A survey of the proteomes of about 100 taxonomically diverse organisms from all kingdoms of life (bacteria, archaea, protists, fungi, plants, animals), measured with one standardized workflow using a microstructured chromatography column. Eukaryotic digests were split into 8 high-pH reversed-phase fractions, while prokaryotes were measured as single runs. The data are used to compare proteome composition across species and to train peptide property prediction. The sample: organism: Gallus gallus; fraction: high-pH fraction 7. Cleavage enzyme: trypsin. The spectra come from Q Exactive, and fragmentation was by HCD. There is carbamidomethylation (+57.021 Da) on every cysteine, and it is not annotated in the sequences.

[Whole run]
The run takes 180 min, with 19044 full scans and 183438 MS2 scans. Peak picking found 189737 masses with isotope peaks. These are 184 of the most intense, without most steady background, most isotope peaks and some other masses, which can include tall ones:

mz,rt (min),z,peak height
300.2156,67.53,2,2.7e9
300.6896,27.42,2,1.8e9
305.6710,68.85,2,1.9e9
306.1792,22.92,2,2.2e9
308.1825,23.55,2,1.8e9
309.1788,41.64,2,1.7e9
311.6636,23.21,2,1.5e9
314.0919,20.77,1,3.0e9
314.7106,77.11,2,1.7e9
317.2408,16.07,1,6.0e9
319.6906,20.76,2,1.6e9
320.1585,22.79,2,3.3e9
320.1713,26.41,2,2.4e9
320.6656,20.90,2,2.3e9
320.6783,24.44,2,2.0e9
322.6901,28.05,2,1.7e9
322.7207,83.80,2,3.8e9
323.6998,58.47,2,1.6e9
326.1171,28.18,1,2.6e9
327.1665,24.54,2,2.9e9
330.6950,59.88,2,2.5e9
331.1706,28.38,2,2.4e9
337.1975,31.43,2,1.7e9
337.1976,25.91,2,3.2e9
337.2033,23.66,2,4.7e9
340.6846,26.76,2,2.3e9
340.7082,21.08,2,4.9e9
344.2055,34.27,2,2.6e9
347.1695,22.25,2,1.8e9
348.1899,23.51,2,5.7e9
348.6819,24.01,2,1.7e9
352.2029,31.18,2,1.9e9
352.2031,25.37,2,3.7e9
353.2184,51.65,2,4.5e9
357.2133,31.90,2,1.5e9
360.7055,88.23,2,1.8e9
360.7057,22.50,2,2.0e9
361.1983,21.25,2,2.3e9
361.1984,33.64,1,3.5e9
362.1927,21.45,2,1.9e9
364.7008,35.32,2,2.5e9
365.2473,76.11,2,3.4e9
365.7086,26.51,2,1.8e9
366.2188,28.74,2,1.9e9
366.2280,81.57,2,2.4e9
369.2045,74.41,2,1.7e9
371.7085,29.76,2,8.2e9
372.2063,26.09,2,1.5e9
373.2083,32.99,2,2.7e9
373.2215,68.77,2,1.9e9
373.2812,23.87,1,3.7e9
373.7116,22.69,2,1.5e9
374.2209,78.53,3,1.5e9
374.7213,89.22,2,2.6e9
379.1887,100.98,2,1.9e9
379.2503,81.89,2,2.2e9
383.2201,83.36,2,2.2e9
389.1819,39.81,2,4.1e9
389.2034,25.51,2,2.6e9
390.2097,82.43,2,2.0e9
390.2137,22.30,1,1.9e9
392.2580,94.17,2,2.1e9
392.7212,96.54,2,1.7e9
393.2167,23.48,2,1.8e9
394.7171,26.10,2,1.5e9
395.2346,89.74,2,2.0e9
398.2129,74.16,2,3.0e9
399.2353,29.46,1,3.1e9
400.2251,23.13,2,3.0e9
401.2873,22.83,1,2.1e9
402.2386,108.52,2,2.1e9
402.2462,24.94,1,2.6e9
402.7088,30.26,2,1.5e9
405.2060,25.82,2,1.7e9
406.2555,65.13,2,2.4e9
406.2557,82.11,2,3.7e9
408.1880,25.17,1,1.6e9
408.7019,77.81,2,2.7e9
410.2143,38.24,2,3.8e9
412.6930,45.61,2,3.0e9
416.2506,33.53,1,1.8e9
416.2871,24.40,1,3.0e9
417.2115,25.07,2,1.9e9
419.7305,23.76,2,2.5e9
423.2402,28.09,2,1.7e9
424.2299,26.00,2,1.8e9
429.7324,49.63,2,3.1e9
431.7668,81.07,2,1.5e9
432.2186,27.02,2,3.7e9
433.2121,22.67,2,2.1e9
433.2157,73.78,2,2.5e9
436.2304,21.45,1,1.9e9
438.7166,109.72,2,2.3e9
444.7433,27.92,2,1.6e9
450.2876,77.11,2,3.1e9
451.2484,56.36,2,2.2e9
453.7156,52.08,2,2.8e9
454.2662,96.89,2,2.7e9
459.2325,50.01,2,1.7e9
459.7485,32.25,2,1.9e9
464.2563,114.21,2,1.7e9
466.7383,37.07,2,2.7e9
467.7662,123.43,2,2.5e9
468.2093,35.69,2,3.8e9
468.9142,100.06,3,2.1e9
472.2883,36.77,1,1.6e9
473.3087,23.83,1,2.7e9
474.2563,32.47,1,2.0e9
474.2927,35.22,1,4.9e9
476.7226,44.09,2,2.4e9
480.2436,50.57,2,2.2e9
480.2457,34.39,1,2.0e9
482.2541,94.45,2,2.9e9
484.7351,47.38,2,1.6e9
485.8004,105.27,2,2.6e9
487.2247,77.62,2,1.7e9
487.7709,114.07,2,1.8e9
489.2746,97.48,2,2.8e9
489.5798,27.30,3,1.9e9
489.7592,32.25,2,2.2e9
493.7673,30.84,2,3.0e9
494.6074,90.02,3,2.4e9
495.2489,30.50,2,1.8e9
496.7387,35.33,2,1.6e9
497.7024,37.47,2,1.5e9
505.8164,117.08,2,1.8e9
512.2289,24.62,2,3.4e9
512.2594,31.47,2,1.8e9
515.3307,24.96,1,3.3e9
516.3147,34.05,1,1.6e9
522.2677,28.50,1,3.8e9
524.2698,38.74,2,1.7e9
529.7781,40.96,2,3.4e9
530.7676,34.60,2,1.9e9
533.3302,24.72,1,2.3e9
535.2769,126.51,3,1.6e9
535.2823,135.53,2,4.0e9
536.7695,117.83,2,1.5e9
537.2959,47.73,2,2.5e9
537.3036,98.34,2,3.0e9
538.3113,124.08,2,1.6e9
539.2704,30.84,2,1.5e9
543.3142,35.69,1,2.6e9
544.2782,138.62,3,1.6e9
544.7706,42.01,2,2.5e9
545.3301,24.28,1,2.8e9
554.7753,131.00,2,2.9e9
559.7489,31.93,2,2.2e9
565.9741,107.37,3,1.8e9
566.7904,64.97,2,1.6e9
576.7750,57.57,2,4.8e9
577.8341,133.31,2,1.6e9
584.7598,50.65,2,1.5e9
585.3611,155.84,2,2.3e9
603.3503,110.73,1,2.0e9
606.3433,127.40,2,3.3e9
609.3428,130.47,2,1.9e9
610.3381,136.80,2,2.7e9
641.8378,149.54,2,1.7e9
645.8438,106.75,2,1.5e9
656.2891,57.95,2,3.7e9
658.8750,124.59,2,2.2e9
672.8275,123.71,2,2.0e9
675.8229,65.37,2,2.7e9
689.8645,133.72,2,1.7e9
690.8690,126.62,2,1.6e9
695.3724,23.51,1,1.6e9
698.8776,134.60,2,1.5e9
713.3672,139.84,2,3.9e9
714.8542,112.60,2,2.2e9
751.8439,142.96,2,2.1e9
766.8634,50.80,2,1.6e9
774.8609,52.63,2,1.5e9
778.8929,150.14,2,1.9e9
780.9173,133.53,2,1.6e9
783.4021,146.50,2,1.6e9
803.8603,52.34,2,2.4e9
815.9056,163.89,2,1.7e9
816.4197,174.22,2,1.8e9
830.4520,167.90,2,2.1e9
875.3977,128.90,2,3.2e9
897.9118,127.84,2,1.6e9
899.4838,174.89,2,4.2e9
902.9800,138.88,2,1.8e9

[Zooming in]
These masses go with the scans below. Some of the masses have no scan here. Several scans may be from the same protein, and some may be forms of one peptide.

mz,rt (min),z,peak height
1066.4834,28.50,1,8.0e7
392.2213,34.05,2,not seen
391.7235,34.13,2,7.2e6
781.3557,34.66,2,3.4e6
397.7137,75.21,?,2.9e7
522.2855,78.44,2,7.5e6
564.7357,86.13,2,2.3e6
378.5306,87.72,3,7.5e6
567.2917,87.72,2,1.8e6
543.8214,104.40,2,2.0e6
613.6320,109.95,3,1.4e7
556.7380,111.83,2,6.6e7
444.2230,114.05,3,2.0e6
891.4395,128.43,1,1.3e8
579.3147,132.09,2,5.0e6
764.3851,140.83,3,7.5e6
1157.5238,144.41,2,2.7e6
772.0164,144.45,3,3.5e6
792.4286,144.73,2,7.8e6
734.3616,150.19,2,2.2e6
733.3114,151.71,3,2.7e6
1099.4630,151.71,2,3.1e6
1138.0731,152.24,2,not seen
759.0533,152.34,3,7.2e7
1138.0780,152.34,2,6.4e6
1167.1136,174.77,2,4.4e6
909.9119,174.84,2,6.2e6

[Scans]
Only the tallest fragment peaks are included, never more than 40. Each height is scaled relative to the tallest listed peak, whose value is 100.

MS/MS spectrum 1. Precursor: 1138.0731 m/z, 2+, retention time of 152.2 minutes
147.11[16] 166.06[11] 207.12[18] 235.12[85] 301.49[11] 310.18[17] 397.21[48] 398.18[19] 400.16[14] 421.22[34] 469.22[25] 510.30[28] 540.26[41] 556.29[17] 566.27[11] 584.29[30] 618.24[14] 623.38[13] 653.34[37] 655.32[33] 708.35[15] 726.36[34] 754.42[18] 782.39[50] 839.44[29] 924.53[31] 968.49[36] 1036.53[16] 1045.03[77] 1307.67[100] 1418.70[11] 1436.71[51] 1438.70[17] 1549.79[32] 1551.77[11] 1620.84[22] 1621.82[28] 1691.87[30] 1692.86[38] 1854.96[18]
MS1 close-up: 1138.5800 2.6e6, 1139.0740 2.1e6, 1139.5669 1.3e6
Matches:
- SVPHYAAIEPNGDGLMIISYK (0.80)
- SVPHYAAIEPDGNGLMIISYK (0.20)
Source protein: NudC domain-containing protein 1 (NUDCD1, A0A8V0XVA3), if the peptide is right
Annotation (top candidate): 147.11 is y1; 207.12 is PH-CO internal; 235.12 is PH internal; 310.18 is y2; 397.21 is y3; 421.22 is b4; 469.22 is PHYA internal; 510.30 is y4; 540.26 is PHYAA internal; 556.29 is a5; 566.27 is b5-H2O; 584.29 is b5; 623.38 is y5; 653.34 is PHYAAI internal; 655.32 is b6; 708.35 is b7-H2O; 726.36 is b7; 754.42 is y6; 839.44 is b8; 924.53 is y8; 968.49 is b9; 1036.53 is y19-NH3++; 1045.03 is y19++; 1307.67 is y12; 1418.70 is y13-H2O; 1436.71 is y13; 1549.79 is y14; 1620.84 is y15; 1691.87 is y16; 1692.86 is y16 isotope; 1854.96 is y17

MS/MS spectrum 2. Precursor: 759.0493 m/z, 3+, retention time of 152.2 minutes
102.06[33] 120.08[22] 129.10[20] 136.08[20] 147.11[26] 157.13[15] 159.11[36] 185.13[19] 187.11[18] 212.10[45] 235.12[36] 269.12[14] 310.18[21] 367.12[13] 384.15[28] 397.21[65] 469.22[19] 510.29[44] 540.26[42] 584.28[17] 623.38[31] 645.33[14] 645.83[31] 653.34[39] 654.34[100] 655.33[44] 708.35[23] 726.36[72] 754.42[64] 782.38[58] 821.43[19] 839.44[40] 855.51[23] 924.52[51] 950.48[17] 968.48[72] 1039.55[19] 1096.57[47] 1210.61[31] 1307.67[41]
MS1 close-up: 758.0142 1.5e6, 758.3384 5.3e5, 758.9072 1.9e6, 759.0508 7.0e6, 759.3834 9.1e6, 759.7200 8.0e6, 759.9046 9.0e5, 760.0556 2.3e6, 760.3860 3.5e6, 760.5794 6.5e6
Matches:
- SVPHYAAIEPNGDGLMIISYK (0.99)
Source protein: NudC domain-containing protein 1 (NUDCD1, A0A8V0XVA3)
Annotation: 102.06 is E immonium; 129.10 is y1-H2O; 136.08 is Y immonium; 147.11 is y1; 157.13 is AI-CO internal; 159.11 is a2; 185.13 is AI internal; 187.11 is b2; 212.10 is PN internal; 235.12 is PH internal; 269.12 is PNG internal; 310.18 is y2; 384.15 is PNGD internal; 397.21 is y3; 469.22 is PHYA internal; 510.29 is y4; 540.26 is PHYAA internal; 584.28 is b5; 623.38 is y5; 645.33 is y12-H2O++; 645.83 is y12-NH3++; 653.34 is PHYAAI internal; 654.34 is y12++; 708.35 is b7-H2O; 726.36 is b7; 754.42 is y6; 821.43 is b8-H2O; 839.44 is b8; 924.52 is y8; 950.48 is b9-H2O; 968.48 is b9; 1039.55 is y9; 1096.57 is y10; 1210.61 is y11; 1307.67 is y12

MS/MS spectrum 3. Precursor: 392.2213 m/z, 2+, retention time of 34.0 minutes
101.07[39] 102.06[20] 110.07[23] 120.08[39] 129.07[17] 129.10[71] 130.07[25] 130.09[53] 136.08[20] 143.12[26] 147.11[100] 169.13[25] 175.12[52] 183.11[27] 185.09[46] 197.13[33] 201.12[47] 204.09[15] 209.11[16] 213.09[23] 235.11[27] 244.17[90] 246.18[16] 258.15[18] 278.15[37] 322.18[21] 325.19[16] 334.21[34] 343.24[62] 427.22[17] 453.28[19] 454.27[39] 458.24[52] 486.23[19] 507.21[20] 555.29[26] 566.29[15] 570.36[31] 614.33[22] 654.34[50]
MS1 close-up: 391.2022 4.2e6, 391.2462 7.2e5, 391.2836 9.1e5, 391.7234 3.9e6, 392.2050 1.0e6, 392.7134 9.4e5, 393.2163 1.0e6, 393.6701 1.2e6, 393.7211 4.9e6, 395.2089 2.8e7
Matches:
- DPVQPVK with an M+1 precursor (0.90)
Source protein: Serine/threonine-protein kinase greatwall (MASTL, E1C2I2)
Annotation: 101.07 is Q immonium; 129.10 is y1-H2O; 130.09 is y1-NH3; 147.11 is y1; 185.09 is a2; 213.09 is b2; 246.18 is y2; 325.19 is PVQ internal; 334.21 is y6++; 343.24 is y3; 453.28 is y4-H2O; 454.27 is y4-NH3; 570.36 is y5

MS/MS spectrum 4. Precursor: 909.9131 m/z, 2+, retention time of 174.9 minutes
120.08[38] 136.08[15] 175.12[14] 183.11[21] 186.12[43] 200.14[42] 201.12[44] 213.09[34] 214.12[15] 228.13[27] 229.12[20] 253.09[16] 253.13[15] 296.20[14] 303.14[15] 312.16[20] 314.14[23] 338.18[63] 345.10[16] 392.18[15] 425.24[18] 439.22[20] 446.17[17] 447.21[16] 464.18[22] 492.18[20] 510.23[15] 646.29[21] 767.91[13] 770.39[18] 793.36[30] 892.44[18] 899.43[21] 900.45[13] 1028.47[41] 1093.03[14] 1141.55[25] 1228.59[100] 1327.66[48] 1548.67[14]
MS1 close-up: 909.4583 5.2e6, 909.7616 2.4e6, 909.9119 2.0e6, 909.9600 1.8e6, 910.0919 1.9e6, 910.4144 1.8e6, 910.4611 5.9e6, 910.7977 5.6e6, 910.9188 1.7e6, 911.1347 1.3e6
Matches:
- DGDGFVSLEEFLGDYR (0.99)
Source protein: Reticulocalbin-2 (RCN2, A0A8V0ZZ91)
Annotation: 120.08 is F immonium; 136.08 is Y immonium; 175.12 is y1; 183.11 is SL-H2O internal; 201.12 is SL internal; 338.18 is y2; 345.10 is b4; 464.18 is a5; 492.18 is b5; 510.23 is y4; 770.39 is y6; 899.43 is y7; 1028.47 is y8; 1141.55 is y9; 1228.59 is y10; 1327.66 is y11

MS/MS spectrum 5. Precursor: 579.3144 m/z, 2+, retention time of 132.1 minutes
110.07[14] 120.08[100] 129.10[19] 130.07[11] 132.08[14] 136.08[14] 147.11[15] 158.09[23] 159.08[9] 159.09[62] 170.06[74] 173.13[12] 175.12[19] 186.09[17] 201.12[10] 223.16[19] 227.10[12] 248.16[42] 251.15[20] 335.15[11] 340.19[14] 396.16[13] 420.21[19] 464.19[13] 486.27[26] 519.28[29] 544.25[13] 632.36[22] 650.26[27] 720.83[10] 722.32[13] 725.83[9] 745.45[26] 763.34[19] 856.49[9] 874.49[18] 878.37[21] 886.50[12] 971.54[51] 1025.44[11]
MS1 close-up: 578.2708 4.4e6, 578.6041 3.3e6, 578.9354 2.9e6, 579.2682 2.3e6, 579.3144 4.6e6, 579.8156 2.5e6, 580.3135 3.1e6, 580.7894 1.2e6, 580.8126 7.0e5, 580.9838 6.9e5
Matches:
- WPELIVGDTK (0.99)
Source protein: NudC domain-containing protein 1 (NUDCD1, A0A8V0XVA3)
Annotation: 129.10 is y1-H2O; 147.11 is y1; 159.09 is W immonium; 248.16 is y2; 340.19 is PEL internal; 420.21 is y4; 486.27 is y9++; 519.28 is y5; 632.36 is y6; 745.45 is y7; 856.49 is y8-H2O; 874.49 is y8; 971.54 is y9

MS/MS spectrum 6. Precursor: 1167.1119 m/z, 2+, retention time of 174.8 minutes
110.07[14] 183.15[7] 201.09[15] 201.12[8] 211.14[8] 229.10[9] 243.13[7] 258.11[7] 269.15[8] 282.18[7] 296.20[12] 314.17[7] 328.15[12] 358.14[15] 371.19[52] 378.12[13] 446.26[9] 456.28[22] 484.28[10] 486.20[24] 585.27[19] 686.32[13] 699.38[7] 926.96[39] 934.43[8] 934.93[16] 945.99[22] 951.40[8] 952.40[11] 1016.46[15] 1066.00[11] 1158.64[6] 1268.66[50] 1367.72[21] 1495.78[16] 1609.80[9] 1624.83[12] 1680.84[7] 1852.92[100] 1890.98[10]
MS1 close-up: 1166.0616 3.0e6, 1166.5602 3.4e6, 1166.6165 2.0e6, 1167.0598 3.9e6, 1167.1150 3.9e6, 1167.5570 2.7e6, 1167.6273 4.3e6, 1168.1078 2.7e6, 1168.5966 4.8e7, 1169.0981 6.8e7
Matches:
- LSLESKASESDGLGWGTLQAKR (0.50)
Annotation: 201.12 is b2; 296.20 is b3-H2O; 945.99 is y18++; 1890.98 is y18

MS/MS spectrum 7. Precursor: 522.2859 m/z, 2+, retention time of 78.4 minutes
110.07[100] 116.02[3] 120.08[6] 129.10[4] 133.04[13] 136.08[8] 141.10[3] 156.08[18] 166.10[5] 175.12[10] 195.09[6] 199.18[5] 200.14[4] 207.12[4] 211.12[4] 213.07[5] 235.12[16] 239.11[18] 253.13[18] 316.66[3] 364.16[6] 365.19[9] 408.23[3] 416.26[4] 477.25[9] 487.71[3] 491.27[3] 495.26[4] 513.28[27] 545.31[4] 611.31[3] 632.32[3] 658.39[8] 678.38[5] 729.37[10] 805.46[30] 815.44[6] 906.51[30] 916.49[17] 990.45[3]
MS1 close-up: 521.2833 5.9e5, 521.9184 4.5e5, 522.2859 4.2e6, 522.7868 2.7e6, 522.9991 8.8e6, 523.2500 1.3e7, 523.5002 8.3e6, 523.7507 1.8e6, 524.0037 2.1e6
Matches:
- HTFIEQLR (0.99)
Source protein: Gasdermin A (GSDMA, A0A8V1A342)
Annotation: 110.07 is H immonium; 120.08 is F immonium; 175.12 is y1; 211.12 is a2; 239.11 is b2; 416.26 is y3; 513.28 is precursor-H2O++; 545.31 is y4; 658.39 is y5; 805.46 is y6; 906.51 is y7

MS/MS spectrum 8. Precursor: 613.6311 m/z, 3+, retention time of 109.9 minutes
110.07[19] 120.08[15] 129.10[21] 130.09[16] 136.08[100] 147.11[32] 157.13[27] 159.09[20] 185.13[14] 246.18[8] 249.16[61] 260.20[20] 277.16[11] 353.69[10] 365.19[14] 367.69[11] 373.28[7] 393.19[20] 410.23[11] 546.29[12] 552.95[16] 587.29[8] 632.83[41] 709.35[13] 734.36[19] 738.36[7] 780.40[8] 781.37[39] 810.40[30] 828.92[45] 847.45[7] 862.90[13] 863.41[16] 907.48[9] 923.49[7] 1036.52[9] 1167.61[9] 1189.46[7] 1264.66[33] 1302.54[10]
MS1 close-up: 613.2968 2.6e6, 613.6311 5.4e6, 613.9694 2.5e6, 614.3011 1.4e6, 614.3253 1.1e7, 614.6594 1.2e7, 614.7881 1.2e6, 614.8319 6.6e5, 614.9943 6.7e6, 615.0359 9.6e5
Matches:
- LYSSVDHESCTWIIK with an M+1 precursor (0.99)
Source protein: NudC domain-containing protein 1 (NUDCD1, A0A8V0XVA3)
Annotation: 110.07 is H immonium; 129.10 is y1-H2O; 130.09 is y1-NH3; 136.08 is Y immonium; 147.11 is y1; 159.09 is W immonium; 249.16 is a2; 260.20 is y2; 277.16 is b2; 373.28 is y3; 587.29 is y9++; 781.37 is y13++; 862.90 is y14++; 863.41 is y14++ isotope; 907.48 is y7; 1036.52 is y8

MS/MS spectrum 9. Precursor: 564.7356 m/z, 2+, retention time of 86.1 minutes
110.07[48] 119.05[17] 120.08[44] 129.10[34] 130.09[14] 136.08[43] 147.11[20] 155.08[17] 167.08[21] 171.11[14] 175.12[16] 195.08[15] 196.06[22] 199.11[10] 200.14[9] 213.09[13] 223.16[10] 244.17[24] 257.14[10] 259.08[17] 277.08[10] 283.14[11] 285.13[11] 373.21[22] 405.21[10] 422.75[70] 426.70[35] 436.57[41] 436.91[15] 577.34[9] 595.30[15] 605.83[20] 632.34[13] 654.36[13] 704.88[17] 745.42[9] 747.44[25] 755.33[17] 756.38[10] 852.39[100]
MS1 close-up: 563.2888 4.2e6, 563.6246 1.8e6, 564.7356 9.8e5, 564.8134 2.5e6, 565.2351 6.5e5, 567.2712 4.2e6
Matches:
- EM[Oxidation]PCFCLR (0.98)
Source protein: NudC domain-containing protein 1 (NUDCD1, A0A8V0XVA3)
Annotation: 120.08 is F immonium; 175.12 is y1; 213.09 is b2-CH4SO; 259.08 is b2-H2O; 277.08 is b2; 426.70 is y6++; 595.30 is y4; 755.33 is y5; 852.39 is y6

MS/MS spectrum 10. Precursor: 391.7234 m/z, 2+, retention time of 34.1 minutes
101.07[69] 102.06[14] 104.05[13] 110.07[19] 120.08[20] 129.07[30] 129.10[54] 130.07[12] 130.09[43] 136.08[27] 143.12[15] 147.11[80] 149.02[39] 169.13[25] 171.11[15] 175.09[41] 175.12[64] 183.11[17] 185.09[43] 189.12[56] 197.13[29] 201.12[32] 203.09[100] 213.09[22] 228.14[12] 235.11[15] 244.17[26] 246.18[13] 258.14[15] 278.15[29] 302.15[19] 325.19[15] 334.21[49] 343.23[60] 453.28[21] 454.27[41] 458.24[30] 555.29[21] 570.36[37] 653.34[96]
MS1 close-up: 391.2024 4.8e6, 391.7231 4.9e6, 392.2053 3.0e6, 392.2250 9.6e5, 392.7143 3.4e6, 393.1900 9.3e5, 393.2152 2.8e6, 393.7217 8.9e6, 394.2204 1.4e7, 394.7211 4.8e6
Matches:
- DPVQPVK (0.90)
Source protein: Serine/threonine-protein kinase greatwall (MASTL, E1C2I2)
Annotation: 101.07 is Q immonium; 129.10 is y1-H2O; 130.09 is y1-NH3; 147.11 is y1; 185.09 is a2; 213.09 is b2; 246.18 is y2; 325.19 is PVQ internal; 334.21 is y6++; 343.23 is y3; 453.28 is y4-H2O; 454.27 is y4-NH3; 570.36 is y5

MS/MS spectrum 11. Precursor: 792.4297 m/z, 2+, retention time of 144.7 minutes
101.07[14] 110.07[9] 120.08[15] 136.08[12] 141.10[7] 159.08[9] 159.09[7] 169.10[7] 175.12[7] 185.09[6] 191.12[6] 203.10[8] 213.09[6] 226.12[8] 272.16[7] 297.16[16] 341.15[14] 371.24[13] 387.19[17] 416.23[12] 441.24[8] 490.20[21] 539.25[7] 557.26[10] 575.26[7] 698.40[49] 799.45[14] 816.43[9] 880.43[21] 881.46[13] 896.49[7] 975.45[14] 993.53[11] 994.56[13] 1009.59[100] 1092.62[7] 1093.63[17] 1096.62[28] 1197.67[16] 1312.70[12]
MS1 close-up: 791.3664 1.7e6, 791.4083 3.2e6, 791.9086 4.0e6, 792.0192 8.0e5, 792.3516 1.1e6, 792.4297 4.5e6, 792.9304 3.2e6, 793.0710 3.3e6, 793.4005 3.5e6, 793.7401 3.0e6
Matches:
- TGLDTSPLTPVMPVR (0.99)
Source protein: Serine/threonine-protein kinase greatwall (MASTL, E1C2I2)
Annotation: 159.08 is b2; 175.12 is y1; 185.09 is SP internal; 272.16 is b3; 371.24 is y3; 387.19 is b4; 557.26 is b6-H2O; 575.26 is b6; 698.40 is y6; 799.45 is y7; 1009.59 is y9; 1096.62 is y10; 1197.67 is y11; 1312.70 is y12

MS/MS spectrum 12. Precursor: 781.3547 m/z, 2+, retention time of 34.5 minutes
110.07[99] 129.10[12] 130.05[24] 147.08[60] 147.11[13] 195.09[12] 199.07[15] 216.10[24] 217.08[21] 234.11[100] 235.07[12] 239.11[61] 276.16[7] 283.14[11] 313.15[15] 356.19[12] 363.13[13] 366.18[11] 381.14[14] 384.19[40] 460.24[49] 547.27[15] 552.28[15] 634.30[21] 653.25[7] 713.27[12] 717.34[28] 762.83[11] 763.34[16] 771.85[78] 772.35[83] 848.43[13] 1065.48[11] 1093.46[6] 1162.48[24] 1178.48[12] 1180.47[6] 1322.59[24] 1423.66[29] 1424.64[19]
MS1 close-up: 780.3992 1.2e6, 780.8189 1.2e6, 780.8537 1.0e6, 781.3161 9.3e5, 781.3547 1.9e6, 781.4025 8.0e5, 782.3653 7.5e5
Matches:
- HTEETDTISSPSEK with an M+1 precursor (0.99)
Source protein: Serine/threonine-protein kinase greatwall (MASTL, E1C2I2)
Annotation: 110.07 is H immonium; 129.10 is y1-H2O; 147.11 is y1; 199.07 is TD-H2O internal; 217.08 is TD internal; 239.11 is b2; 276.16 is y2; 460.24 is y4; 547.27 is y5; 634.30 is y6; 713.27 is b6; 771.85 is precursor-H2O++; 772.35 is precursor-NH3++; 848.43 is y8; 1322.59 is y12; 1423.66 is y13

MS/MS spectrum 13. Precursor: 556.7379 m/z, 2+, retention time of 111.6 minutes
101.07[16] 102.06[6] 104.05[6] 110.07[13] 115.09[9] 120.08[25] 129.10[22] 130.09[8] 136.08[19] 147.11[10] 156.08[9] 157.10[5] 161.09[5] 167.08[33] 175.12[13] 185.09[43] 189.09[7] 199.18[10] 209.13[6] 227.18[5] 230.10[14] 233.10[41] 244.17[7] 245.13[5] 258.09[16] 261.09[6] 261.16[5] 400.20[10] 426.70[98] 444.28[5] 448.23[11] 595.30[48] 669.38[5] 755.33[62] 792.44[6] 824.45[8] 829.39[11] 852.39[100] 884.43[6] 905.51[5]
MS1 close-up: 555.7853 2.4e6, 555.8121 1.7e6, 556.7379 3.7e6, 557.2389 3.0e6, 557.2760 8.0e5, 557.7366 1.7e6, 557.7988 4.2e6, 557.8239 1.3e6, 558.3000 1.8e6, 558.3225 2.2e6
Against scan 9, this peptide measures about 16.00 Da lighter. Recurring here: scan 9's y1, y4, y5, y6 and y6++. Moved by the same mass: that scan's b2 to 261.09.
Matches:
- EMPCFCLR (0.98)
Source protein: NudC domain-containing protein 1 (NUDCD1, A0A8V0XVA3)
Annotation: 102.06 is a1; 104.05 is M immonium; 120.08 is F immonium; 175.12 is y1; 230.10 is PC-CO internal; 233.10 is a2; 258.09 is PC internal; 261.09 is b2; 426.70 is y6++; 448.23 is y3; 595.30 is y4; 755.33 is y5; 852.39 is y6

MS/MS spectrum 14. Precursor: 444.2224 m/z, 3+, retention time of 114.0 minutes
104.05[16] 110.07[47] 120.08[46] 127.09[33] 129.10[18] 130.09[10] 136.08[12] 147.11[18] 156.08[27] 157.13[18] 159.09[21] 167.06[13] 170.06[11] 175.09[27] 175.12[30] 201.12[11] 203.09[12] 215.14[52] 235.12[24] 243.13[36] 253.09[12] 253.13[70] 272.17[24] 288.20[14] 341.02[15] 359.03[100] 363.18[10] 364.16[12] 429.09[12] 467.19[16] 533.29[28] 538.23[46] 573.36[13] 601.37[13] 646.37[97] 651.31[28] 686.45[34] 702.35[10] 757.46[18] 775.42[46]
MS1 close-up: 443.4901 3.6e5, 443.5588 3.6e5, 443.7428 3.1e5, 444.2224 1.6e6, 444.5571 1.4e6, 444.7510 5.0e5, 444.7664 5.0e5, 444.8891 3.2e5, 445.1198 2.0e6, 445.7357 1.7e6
Matches:
- HDVDALLWQPH (0.99)
Source protein: NudC domain-containing protein 1 (NUDCD1, A0A8V0XVA3)
Annotation: 110.07 is H immonium; 156.08 is y1; 159.09 is W immonium; 235.12 is y2-H2O; 253.09 is b2; 253.13 is y2; 363.18 is y3-H2O; 364.16 is y3-NH3; 467.19 is b4; 538.23 is b5; 651.31 is b6

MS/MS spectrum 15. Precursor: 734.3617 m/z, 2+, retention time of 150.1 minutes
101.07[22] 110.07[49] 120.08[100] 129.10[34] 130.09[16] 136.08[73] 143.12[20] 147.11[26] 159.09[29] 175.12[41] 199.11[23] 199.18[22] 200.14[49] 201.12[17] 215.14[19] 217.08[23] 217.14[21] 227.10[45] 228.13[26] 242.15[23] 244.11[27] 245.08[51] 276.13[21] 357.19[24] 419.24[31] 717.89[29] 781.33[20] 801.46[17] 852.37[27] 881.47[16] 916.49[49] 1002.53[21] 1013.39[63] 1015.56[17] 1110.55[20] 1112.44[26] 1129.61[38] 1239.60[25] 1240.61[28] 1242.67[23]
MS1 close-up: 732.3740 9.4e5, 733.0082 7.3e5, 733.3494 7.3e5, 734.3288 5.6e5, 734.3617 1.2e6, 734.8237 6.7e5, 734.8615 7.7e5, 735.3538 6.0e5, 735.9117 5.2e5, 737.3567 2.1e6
Matches:
- DELSSWIQQSFK (0.90)
Source protein: Reticulocalbin-2 (RCN2, A0A8V0ZZ91)
Annotation: 101.07 is Q immonium; 120.08 is F immonium; 129.10 is y1-H2O; 130.09 is y1-NH3; 147.11 is y1; 159.09 is W immonium; 217.08 is a2; 245.08 is b2; 1110.55 is y9

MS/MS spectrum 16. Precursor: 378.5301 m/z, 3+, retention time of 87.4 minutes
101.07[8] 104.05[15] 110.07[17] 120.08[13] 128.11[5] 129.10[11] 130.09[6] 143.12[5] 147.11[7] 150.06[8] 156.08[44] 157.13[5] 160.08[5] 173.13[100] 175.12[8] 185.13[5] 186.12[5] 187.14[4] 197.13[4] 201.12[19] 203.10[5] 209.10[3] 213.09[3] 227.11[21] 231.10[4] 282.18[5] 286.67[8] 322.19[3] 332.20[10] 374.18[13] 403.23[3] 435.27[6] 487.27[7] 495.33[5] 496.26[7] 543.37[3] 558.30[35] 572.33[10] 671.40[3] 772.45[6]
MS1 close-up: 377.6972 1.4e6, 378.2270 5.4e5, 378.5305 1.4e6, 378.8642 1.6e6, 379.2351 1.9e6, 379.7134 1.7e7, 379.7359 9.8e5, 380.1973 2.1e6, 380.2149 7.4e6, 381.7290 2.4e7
Matches:
- MTETVHLFR (0.99)
Source protein: Serine/threonine-protein kinase greatwall (MASTL, E1C2I2)
Annotation: 104.05 is M immonium; 110.07 is H immonium; 120.08 is F immonium; 175.12 is y1; 286.67 is y4++; 322.19 is y2; 435.27 is y3; 572.33 is y4; 671.40 is y5; 772.45 is y6

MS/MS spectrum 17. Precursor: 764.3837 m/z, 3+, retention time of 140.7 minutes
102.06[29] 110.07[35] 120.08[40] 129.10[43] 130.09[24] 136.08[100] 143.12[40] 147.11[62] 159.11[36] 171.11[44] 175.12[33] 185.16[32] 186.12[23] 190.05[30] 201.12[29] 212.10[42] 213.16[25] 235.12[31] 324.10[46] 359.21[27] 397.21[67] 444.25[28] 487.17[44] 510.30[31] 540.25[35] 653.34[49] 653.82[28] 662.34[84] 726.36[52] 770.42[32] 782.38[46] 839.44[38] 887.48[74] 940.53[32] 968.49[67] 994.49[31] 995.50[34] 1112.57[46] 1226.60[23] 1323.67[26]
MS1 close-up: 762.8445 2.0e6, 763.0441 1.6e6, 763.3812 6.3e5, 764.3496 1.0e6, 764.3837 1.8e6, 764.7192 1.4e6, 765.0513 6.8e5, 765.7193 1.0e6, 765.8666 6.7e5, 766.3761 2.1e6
Relative to scan 2, the neutral mass is about 16.00 Da heavier. Recurring here: scan 2's b7, b8, b9, y1, y3 and y4. Moved by the same mass: that scan's y6 to 770.42, y8 to 940.53, y10 to 1112.57, y11 to 1226.60, y12 to 1323.67.
Matches:
- SVPHYAAIEPNGDGLM[Oxidation]IISYK (0.98)
Source protein: NudC domain-containing protein 1 (NUDCD1, A0A8V0XVA3)
Annotation: 102.06 is E immonium; 110.07 is H immonium; 129.10 is y1-H2O; 130.09 is y1-NH3; 136.08 is Y immonium; 143.12 is GL-CO internal; 147.11 is y1; 159.11 is a2; 171.11 is GL internal; 201.12 is IS internal; 212.10 is PN internal; 235.12 is PH internal; 397.21 is y3; 510.30 is y4; 653.34 is y12-H2O++; 653.82 is y12-NH3++; 662.34 is y12++; 726.36 is b7; 770.42 is y6; 839.44 is b8; 940.53 is y8; 968.49 is b9; 995.50 is y18-H2O++; 1112.57 is y10; 1226.60 is y11; 1323.67 is y12

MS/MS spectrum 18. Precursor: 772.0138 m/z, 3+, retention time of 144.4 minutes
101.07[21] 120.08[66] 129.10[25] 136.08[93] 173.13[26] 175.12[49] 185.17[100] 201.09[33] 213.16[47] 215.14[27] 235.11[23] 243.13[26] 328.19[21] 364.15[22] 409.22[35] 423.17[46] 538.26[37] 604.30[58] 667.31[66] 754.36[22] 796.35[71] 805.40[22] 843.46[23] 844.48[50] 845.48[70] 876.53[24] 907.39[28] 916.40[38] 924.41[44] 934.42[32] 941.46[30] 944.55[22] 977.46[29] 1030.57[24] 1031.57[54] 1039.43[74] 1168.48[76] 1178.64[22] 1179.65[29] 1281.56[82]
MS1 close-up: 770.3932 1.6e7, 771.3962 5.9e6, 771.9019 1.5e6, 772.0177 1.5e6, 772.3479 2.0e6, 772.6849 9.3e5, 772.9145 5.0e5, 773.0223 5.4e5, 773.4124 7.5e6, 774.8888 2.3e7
Matches:
- VIDFDENTVLEDQEEESFR (0.99)
Source protein: Reticulocalbin-2 (RCN2, A0A8V0ZZ91)
Annotation: 101.07 is Q immonium; 120.08 is F immonium; 175.12 is y1; 185.17 is a2; 213.16 is b2; 215.14 is LE-CO internal; 235.11 is SF internal; 243.13 is LE internal; 328.19 is b3; 364.15 is ESF internal; 409.22 is y3; 538.26 is y4; 667.31 is y5; 796.35 is y6; 907.39 is y7-NH3; 916.40 is b8-H2O; 924.41 is y7; 934.42 is b8; 1039.43 is y8; 1168.48 is y9; 1281.56 is y10

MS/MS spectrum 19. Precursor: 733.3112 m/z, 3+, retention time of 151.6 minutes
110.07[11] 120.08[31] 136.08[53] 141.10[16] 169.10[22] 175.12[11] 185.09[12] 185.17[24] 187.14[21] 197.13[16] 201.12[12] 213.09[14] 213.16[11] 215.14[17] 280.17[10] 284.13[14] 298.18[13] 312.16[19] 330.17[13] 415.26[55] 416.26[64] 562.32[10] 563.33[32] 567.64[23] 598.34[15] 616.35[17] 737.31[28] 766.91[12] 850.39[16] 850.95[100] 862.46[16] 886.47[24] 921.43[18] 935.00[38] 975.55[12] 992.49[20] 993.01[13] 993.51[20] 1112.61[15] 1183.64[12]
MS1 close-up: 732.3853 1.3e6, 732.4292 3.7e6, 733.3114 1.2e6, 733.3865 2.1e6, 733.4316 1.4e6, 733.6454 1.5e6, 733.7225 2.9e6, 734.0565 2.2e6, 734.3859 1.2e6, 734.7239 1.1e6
Matches:
- FMACAPDYSYAALCECLR (0.60)
Source protein: NudC domain-containing protein 1 (NUDCD1, A0A8V0XVA3), if the peptide is right
Annotation: 120.08 is F immonium; 136.08 is Y immonium; 175.12 is y1; 737.31 is y5; 850.39 is y6; 921.43 is y7

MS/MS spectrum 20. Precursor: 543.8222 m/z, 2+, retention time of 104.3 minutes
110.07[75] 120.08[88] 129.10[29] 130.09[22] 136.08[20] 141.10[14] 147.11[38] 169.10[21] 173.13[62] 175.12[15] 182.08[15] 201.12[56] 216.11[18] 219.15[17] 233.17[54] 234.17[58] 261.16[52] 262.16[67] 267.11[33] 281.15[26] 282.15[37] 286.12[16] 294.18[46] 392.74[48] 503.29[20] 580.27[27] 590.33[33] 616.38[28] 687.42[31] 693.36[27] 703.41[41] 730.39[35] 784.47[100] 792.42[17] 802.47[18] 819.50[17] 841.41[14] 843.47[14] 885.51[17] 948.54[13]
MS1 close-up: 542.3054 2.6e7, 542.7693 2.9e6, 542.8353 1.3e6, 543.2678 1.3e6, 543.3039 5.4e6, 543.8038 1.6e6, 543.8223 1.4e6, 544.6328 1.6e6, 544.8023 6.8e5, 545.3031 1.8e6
Matches:
- SLTPALLQSR with an M+1 precursor (0.99)
Source protein: Serine/threonine-protein kinase greatwall (MASTL, E1C2I2)
Annotation: 173.13 is a2; 175.12 is y1; 201.12 is b2; 392.74 is y7++; 503.29 is y4; 616.38 is y5; 687.42 is y6; 784.47 is y7; 885.51 is y8

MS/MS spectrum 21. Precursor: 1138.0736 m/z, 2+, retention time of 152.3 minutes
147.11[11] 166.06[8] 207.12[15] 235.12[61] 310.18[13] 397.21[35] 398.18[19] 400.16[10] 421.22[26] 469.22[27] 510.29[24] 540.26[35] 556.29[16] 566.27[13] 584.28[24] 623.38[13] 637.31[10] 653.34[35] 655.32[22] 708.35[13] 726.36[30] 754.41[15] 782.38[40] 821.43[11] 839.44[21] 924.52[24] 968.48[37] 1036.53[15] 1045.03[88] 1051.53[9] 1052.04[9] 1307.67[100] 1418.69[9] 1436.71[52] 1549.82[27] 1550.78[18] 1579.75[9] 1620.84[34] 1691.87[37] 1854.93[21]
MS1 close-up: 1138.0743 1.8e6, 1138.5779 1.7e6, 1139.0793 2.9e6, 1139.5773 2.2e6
The same neutral mass as scan 2, in a different charge state and at about the same time. Recurring here: that scan's y1, y2, y3, y4, y5, y6, y8 and y12.
Matches:
- SVPHYAAIEPNGDGLMIISYK (0.80)
- SVPHYAAIEPDGNGLMIISYK (0.20)
Source protein: NudC domain-containing protein 1 (NUDCD1, A0A8V0XVA3), if the peptide is right
Annotation (top candidate): 147.11 is y1; 207.12 is PH-CO internal; 235.12 is PH internal; 310.18 is y2; 397.21 is y3; 398.18 is PHY internal; 421.22 is b4; 469.22 is PHYA internal; 510.29 is y4; 540.26 is PHYAA internal; 556.29 is a5; 566.27 is b5-H2O; 584.28 is b5; 623.38 is y5; 637.31 is b6-H2O; 653.34 is PHYAAI internal; 655.32 is b6; 708.35 is b7-H2O; 726.36 is b7; 754.41 is y6; 821.43 is b8-H2O; 839.44 is b8; 924.52 is y8; 968.48 is b9; 1045.03 is y19++; 1307.67 is y12; 1418.69 is y13-H2O; 1436.71 is y13; 1620.84 is y15; 1691.87 is y16; 1854.93 is y17

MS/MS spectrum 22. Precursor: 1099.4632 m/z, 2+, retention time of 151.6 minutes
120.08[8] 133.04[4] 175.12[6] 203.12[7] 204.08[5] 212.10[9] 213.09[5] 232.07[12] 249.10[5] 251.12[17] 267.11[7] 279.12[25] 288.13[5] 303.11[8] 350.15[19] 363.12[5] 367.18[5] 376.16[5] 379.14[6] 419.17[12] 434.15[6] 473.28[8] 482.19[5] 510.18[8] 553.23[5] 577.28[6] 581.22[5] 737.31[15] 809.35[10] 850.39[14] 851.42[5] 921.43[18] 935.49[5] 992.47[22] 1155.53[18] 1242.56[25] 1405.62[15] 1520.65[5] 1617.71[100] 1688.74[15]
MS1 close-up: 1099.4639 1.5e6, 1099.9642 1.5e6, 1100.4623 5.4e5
Matches:
- FMACAPDYSYAALCECLR (0.99)
Source protein: NudC domain-containing protein 1 (NUDCD1, A0A8V0XVA3)
Annotation: 120.08 is F immonium; 133.04 is C(cam) immonium; 175.12 is y1; 204.08 is AC-CO internal; 213.09 is PD internal; 232.07 is AC internal; 251.12 is a2; 279.12 is b2; 303.11 is ACA internal; 350.15 is b3; 363.12 is MAC internal; 434.15 is MACA internal; 482.19 is a4; 510.18 is b4; 553.23 is a5; 577.28 is y4; 581.22 is b5; 737.31 is y5; 809.35 is y13++; 850.39 is y6; 921.43 is y7; 992.47 is y8; 1155.53 is y9; 1242.56 is y10; 1405.62 is y11; 1520.65 is y12; 1617.71 is y13; 1688.74 is y14

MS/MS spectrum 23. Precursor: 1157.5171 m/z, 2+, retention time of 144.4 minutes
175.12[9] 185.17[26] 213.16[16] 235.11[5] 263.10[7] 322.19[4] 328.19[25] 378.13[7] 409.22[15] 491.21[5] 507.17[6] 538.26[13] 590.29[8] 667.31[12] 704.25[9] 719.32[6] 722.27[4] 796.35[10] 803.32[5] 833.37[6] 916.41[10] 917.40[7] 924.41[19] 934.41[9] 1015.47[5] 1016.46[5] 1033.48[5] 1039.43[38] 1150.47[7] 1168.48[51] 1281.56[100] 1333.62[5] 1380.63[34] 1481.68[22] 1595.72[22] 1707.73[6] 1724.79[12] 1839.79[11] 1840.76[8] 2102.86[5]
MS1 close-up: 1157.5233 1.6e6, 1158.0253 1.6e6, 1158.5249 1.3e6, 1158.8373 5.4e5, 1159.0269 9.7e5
Same neutral mass as scan 18, in a different charge state and at about the same time. The peaks in common include scan 18's y3, y4, y5, y6, y7, y8, y9 and y10.
Matches:
- VIDFDENTVLEDQEEESFR (0.99)
Source protein: Reticulocalbin-2 (RCN2, A0A8V0ZZ91)
Annotation: 175.12 is y1; 185.17 is a2; 213.16 is b2; 235.11 is SF internal; 263.10 is DF internal; 322.19 is y2; 328.19 is b3; 378.13 is DFD internal; 409.22 is y3; 491.21 is IDFD internal; 507.17 is DFDE internal; 538.26 is y4; 667.31 is y5; 719.32 is b6; 796.35 is y6; 833.37 is b7; 916.41 is b8-H2O; 917.40 is b8-NH3; 924.41 is y7; 934.41 is b8; 1015.47 is b9-H2O; 1016.46 is b9-NH3; 1033.48 is b9; 1039.43 is y8; 1150.47 is y9-H2O; 1168.48 is y9; 1281.56 is y10; 1380.63 is y11; 1481.68 is y12; 1595.72 is y13; 1707.73 is y14-NH3; 1839.79 is y15

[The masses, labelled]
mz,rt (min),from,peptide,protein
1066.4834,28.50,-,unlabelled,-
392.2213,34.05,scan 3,DPVQPVK with an M+1 precursor,MASTL
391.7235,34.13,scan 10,DPVQPVK,MASTL
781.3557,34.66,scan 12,HTEETDTISSPSEK with an M+1 precursor,MASTL
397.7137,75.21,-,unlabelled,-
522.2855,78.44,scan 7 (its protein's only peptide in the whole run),HTFIEQLR,GSDMA (rests on one peptide)
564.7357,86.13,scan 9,EM[Oxidation]PCFCLR,NUDCD1
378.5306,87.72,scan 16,MTETVHLFR,MASTL
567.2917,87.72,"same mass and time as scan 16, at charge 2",MTETVHLFR,MASTL
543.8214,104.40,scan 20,SLTPALLQSR with an M+1 precursor,MASTL
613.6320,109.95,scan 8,LYSSVDHESCTWIIK with an M+1 precursor,NUDCD1
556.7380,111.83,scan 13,EMPCFCLR,NUDCD1
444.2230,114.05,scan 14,HDVDALLWQPH,NUDCD1
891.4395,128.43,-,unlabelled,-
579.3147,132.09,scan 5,WPELIVGDTK,NUDCD1
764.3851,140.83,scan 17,SVPHYAAIEPNGDGLM[Oxidation]IISYK,NUDCD1
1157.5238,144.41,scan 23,VIDFDENTVLEDQEEESFR,RCN2
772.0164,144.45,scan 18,VIDFDENTVLEDQEEESFR,RCN2
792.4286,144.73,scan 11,TGLDTSPLTPVMPVR,MASTL
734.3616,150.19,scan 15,DELSSWIQQSFK,RCN2
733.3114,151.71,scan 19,FMACAPDYSYAALCECLR (uncertain),"NUDCD1, if the peptide is right"
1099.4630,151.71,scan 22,FMACAPDYSYAALCECLR,NUDCD1
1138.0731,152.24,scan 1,SVPHYAAIEPNGDGLMIISYK (uncertain),"NUDCD1, if the peptide is right"
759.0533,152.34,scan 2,SVPHYAAIEPNGDGLMIISYK,NUDCD1
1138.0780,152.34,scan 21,SVPHYAAIEPNGDGLMIISYK (uncertain),"NUDCD1, if the peptide is right"
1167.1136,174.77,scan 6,LSLESKASESDGLGWGTLQAKR (only a guess),-
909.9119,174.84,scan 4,DGDGFVSLEEFLGDYR,RCN2

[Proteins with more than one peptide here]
- Scans 2, 5, 8, 9, 13, 14, 17 and 22: 6 peptides of NudC domain-containing protein 1 (NUDCD1, A0A8V0XVA3). These scans cover residues 334-354, 431-445, 463-472, 557-575 and 604-621 of its 689 residues. Scans 1, 19 and 21 may belong here too.
- Scans 3, 10, 11, 12, 16 and 20: 5 peptides of Serine/threonine-protein kinase greatwall (MASTL, E1C2I2). These scans cover residues 260-284, 433-439 and 640-662 of its 881 residues.
- Scans 4, 15, 18 and 23: 3 peptides of Reticulocalbin-2 (RCN2, A0A8V0ZZ91). These scans cover residues 74-85, 120-138 and 191-206 of its 307 residues.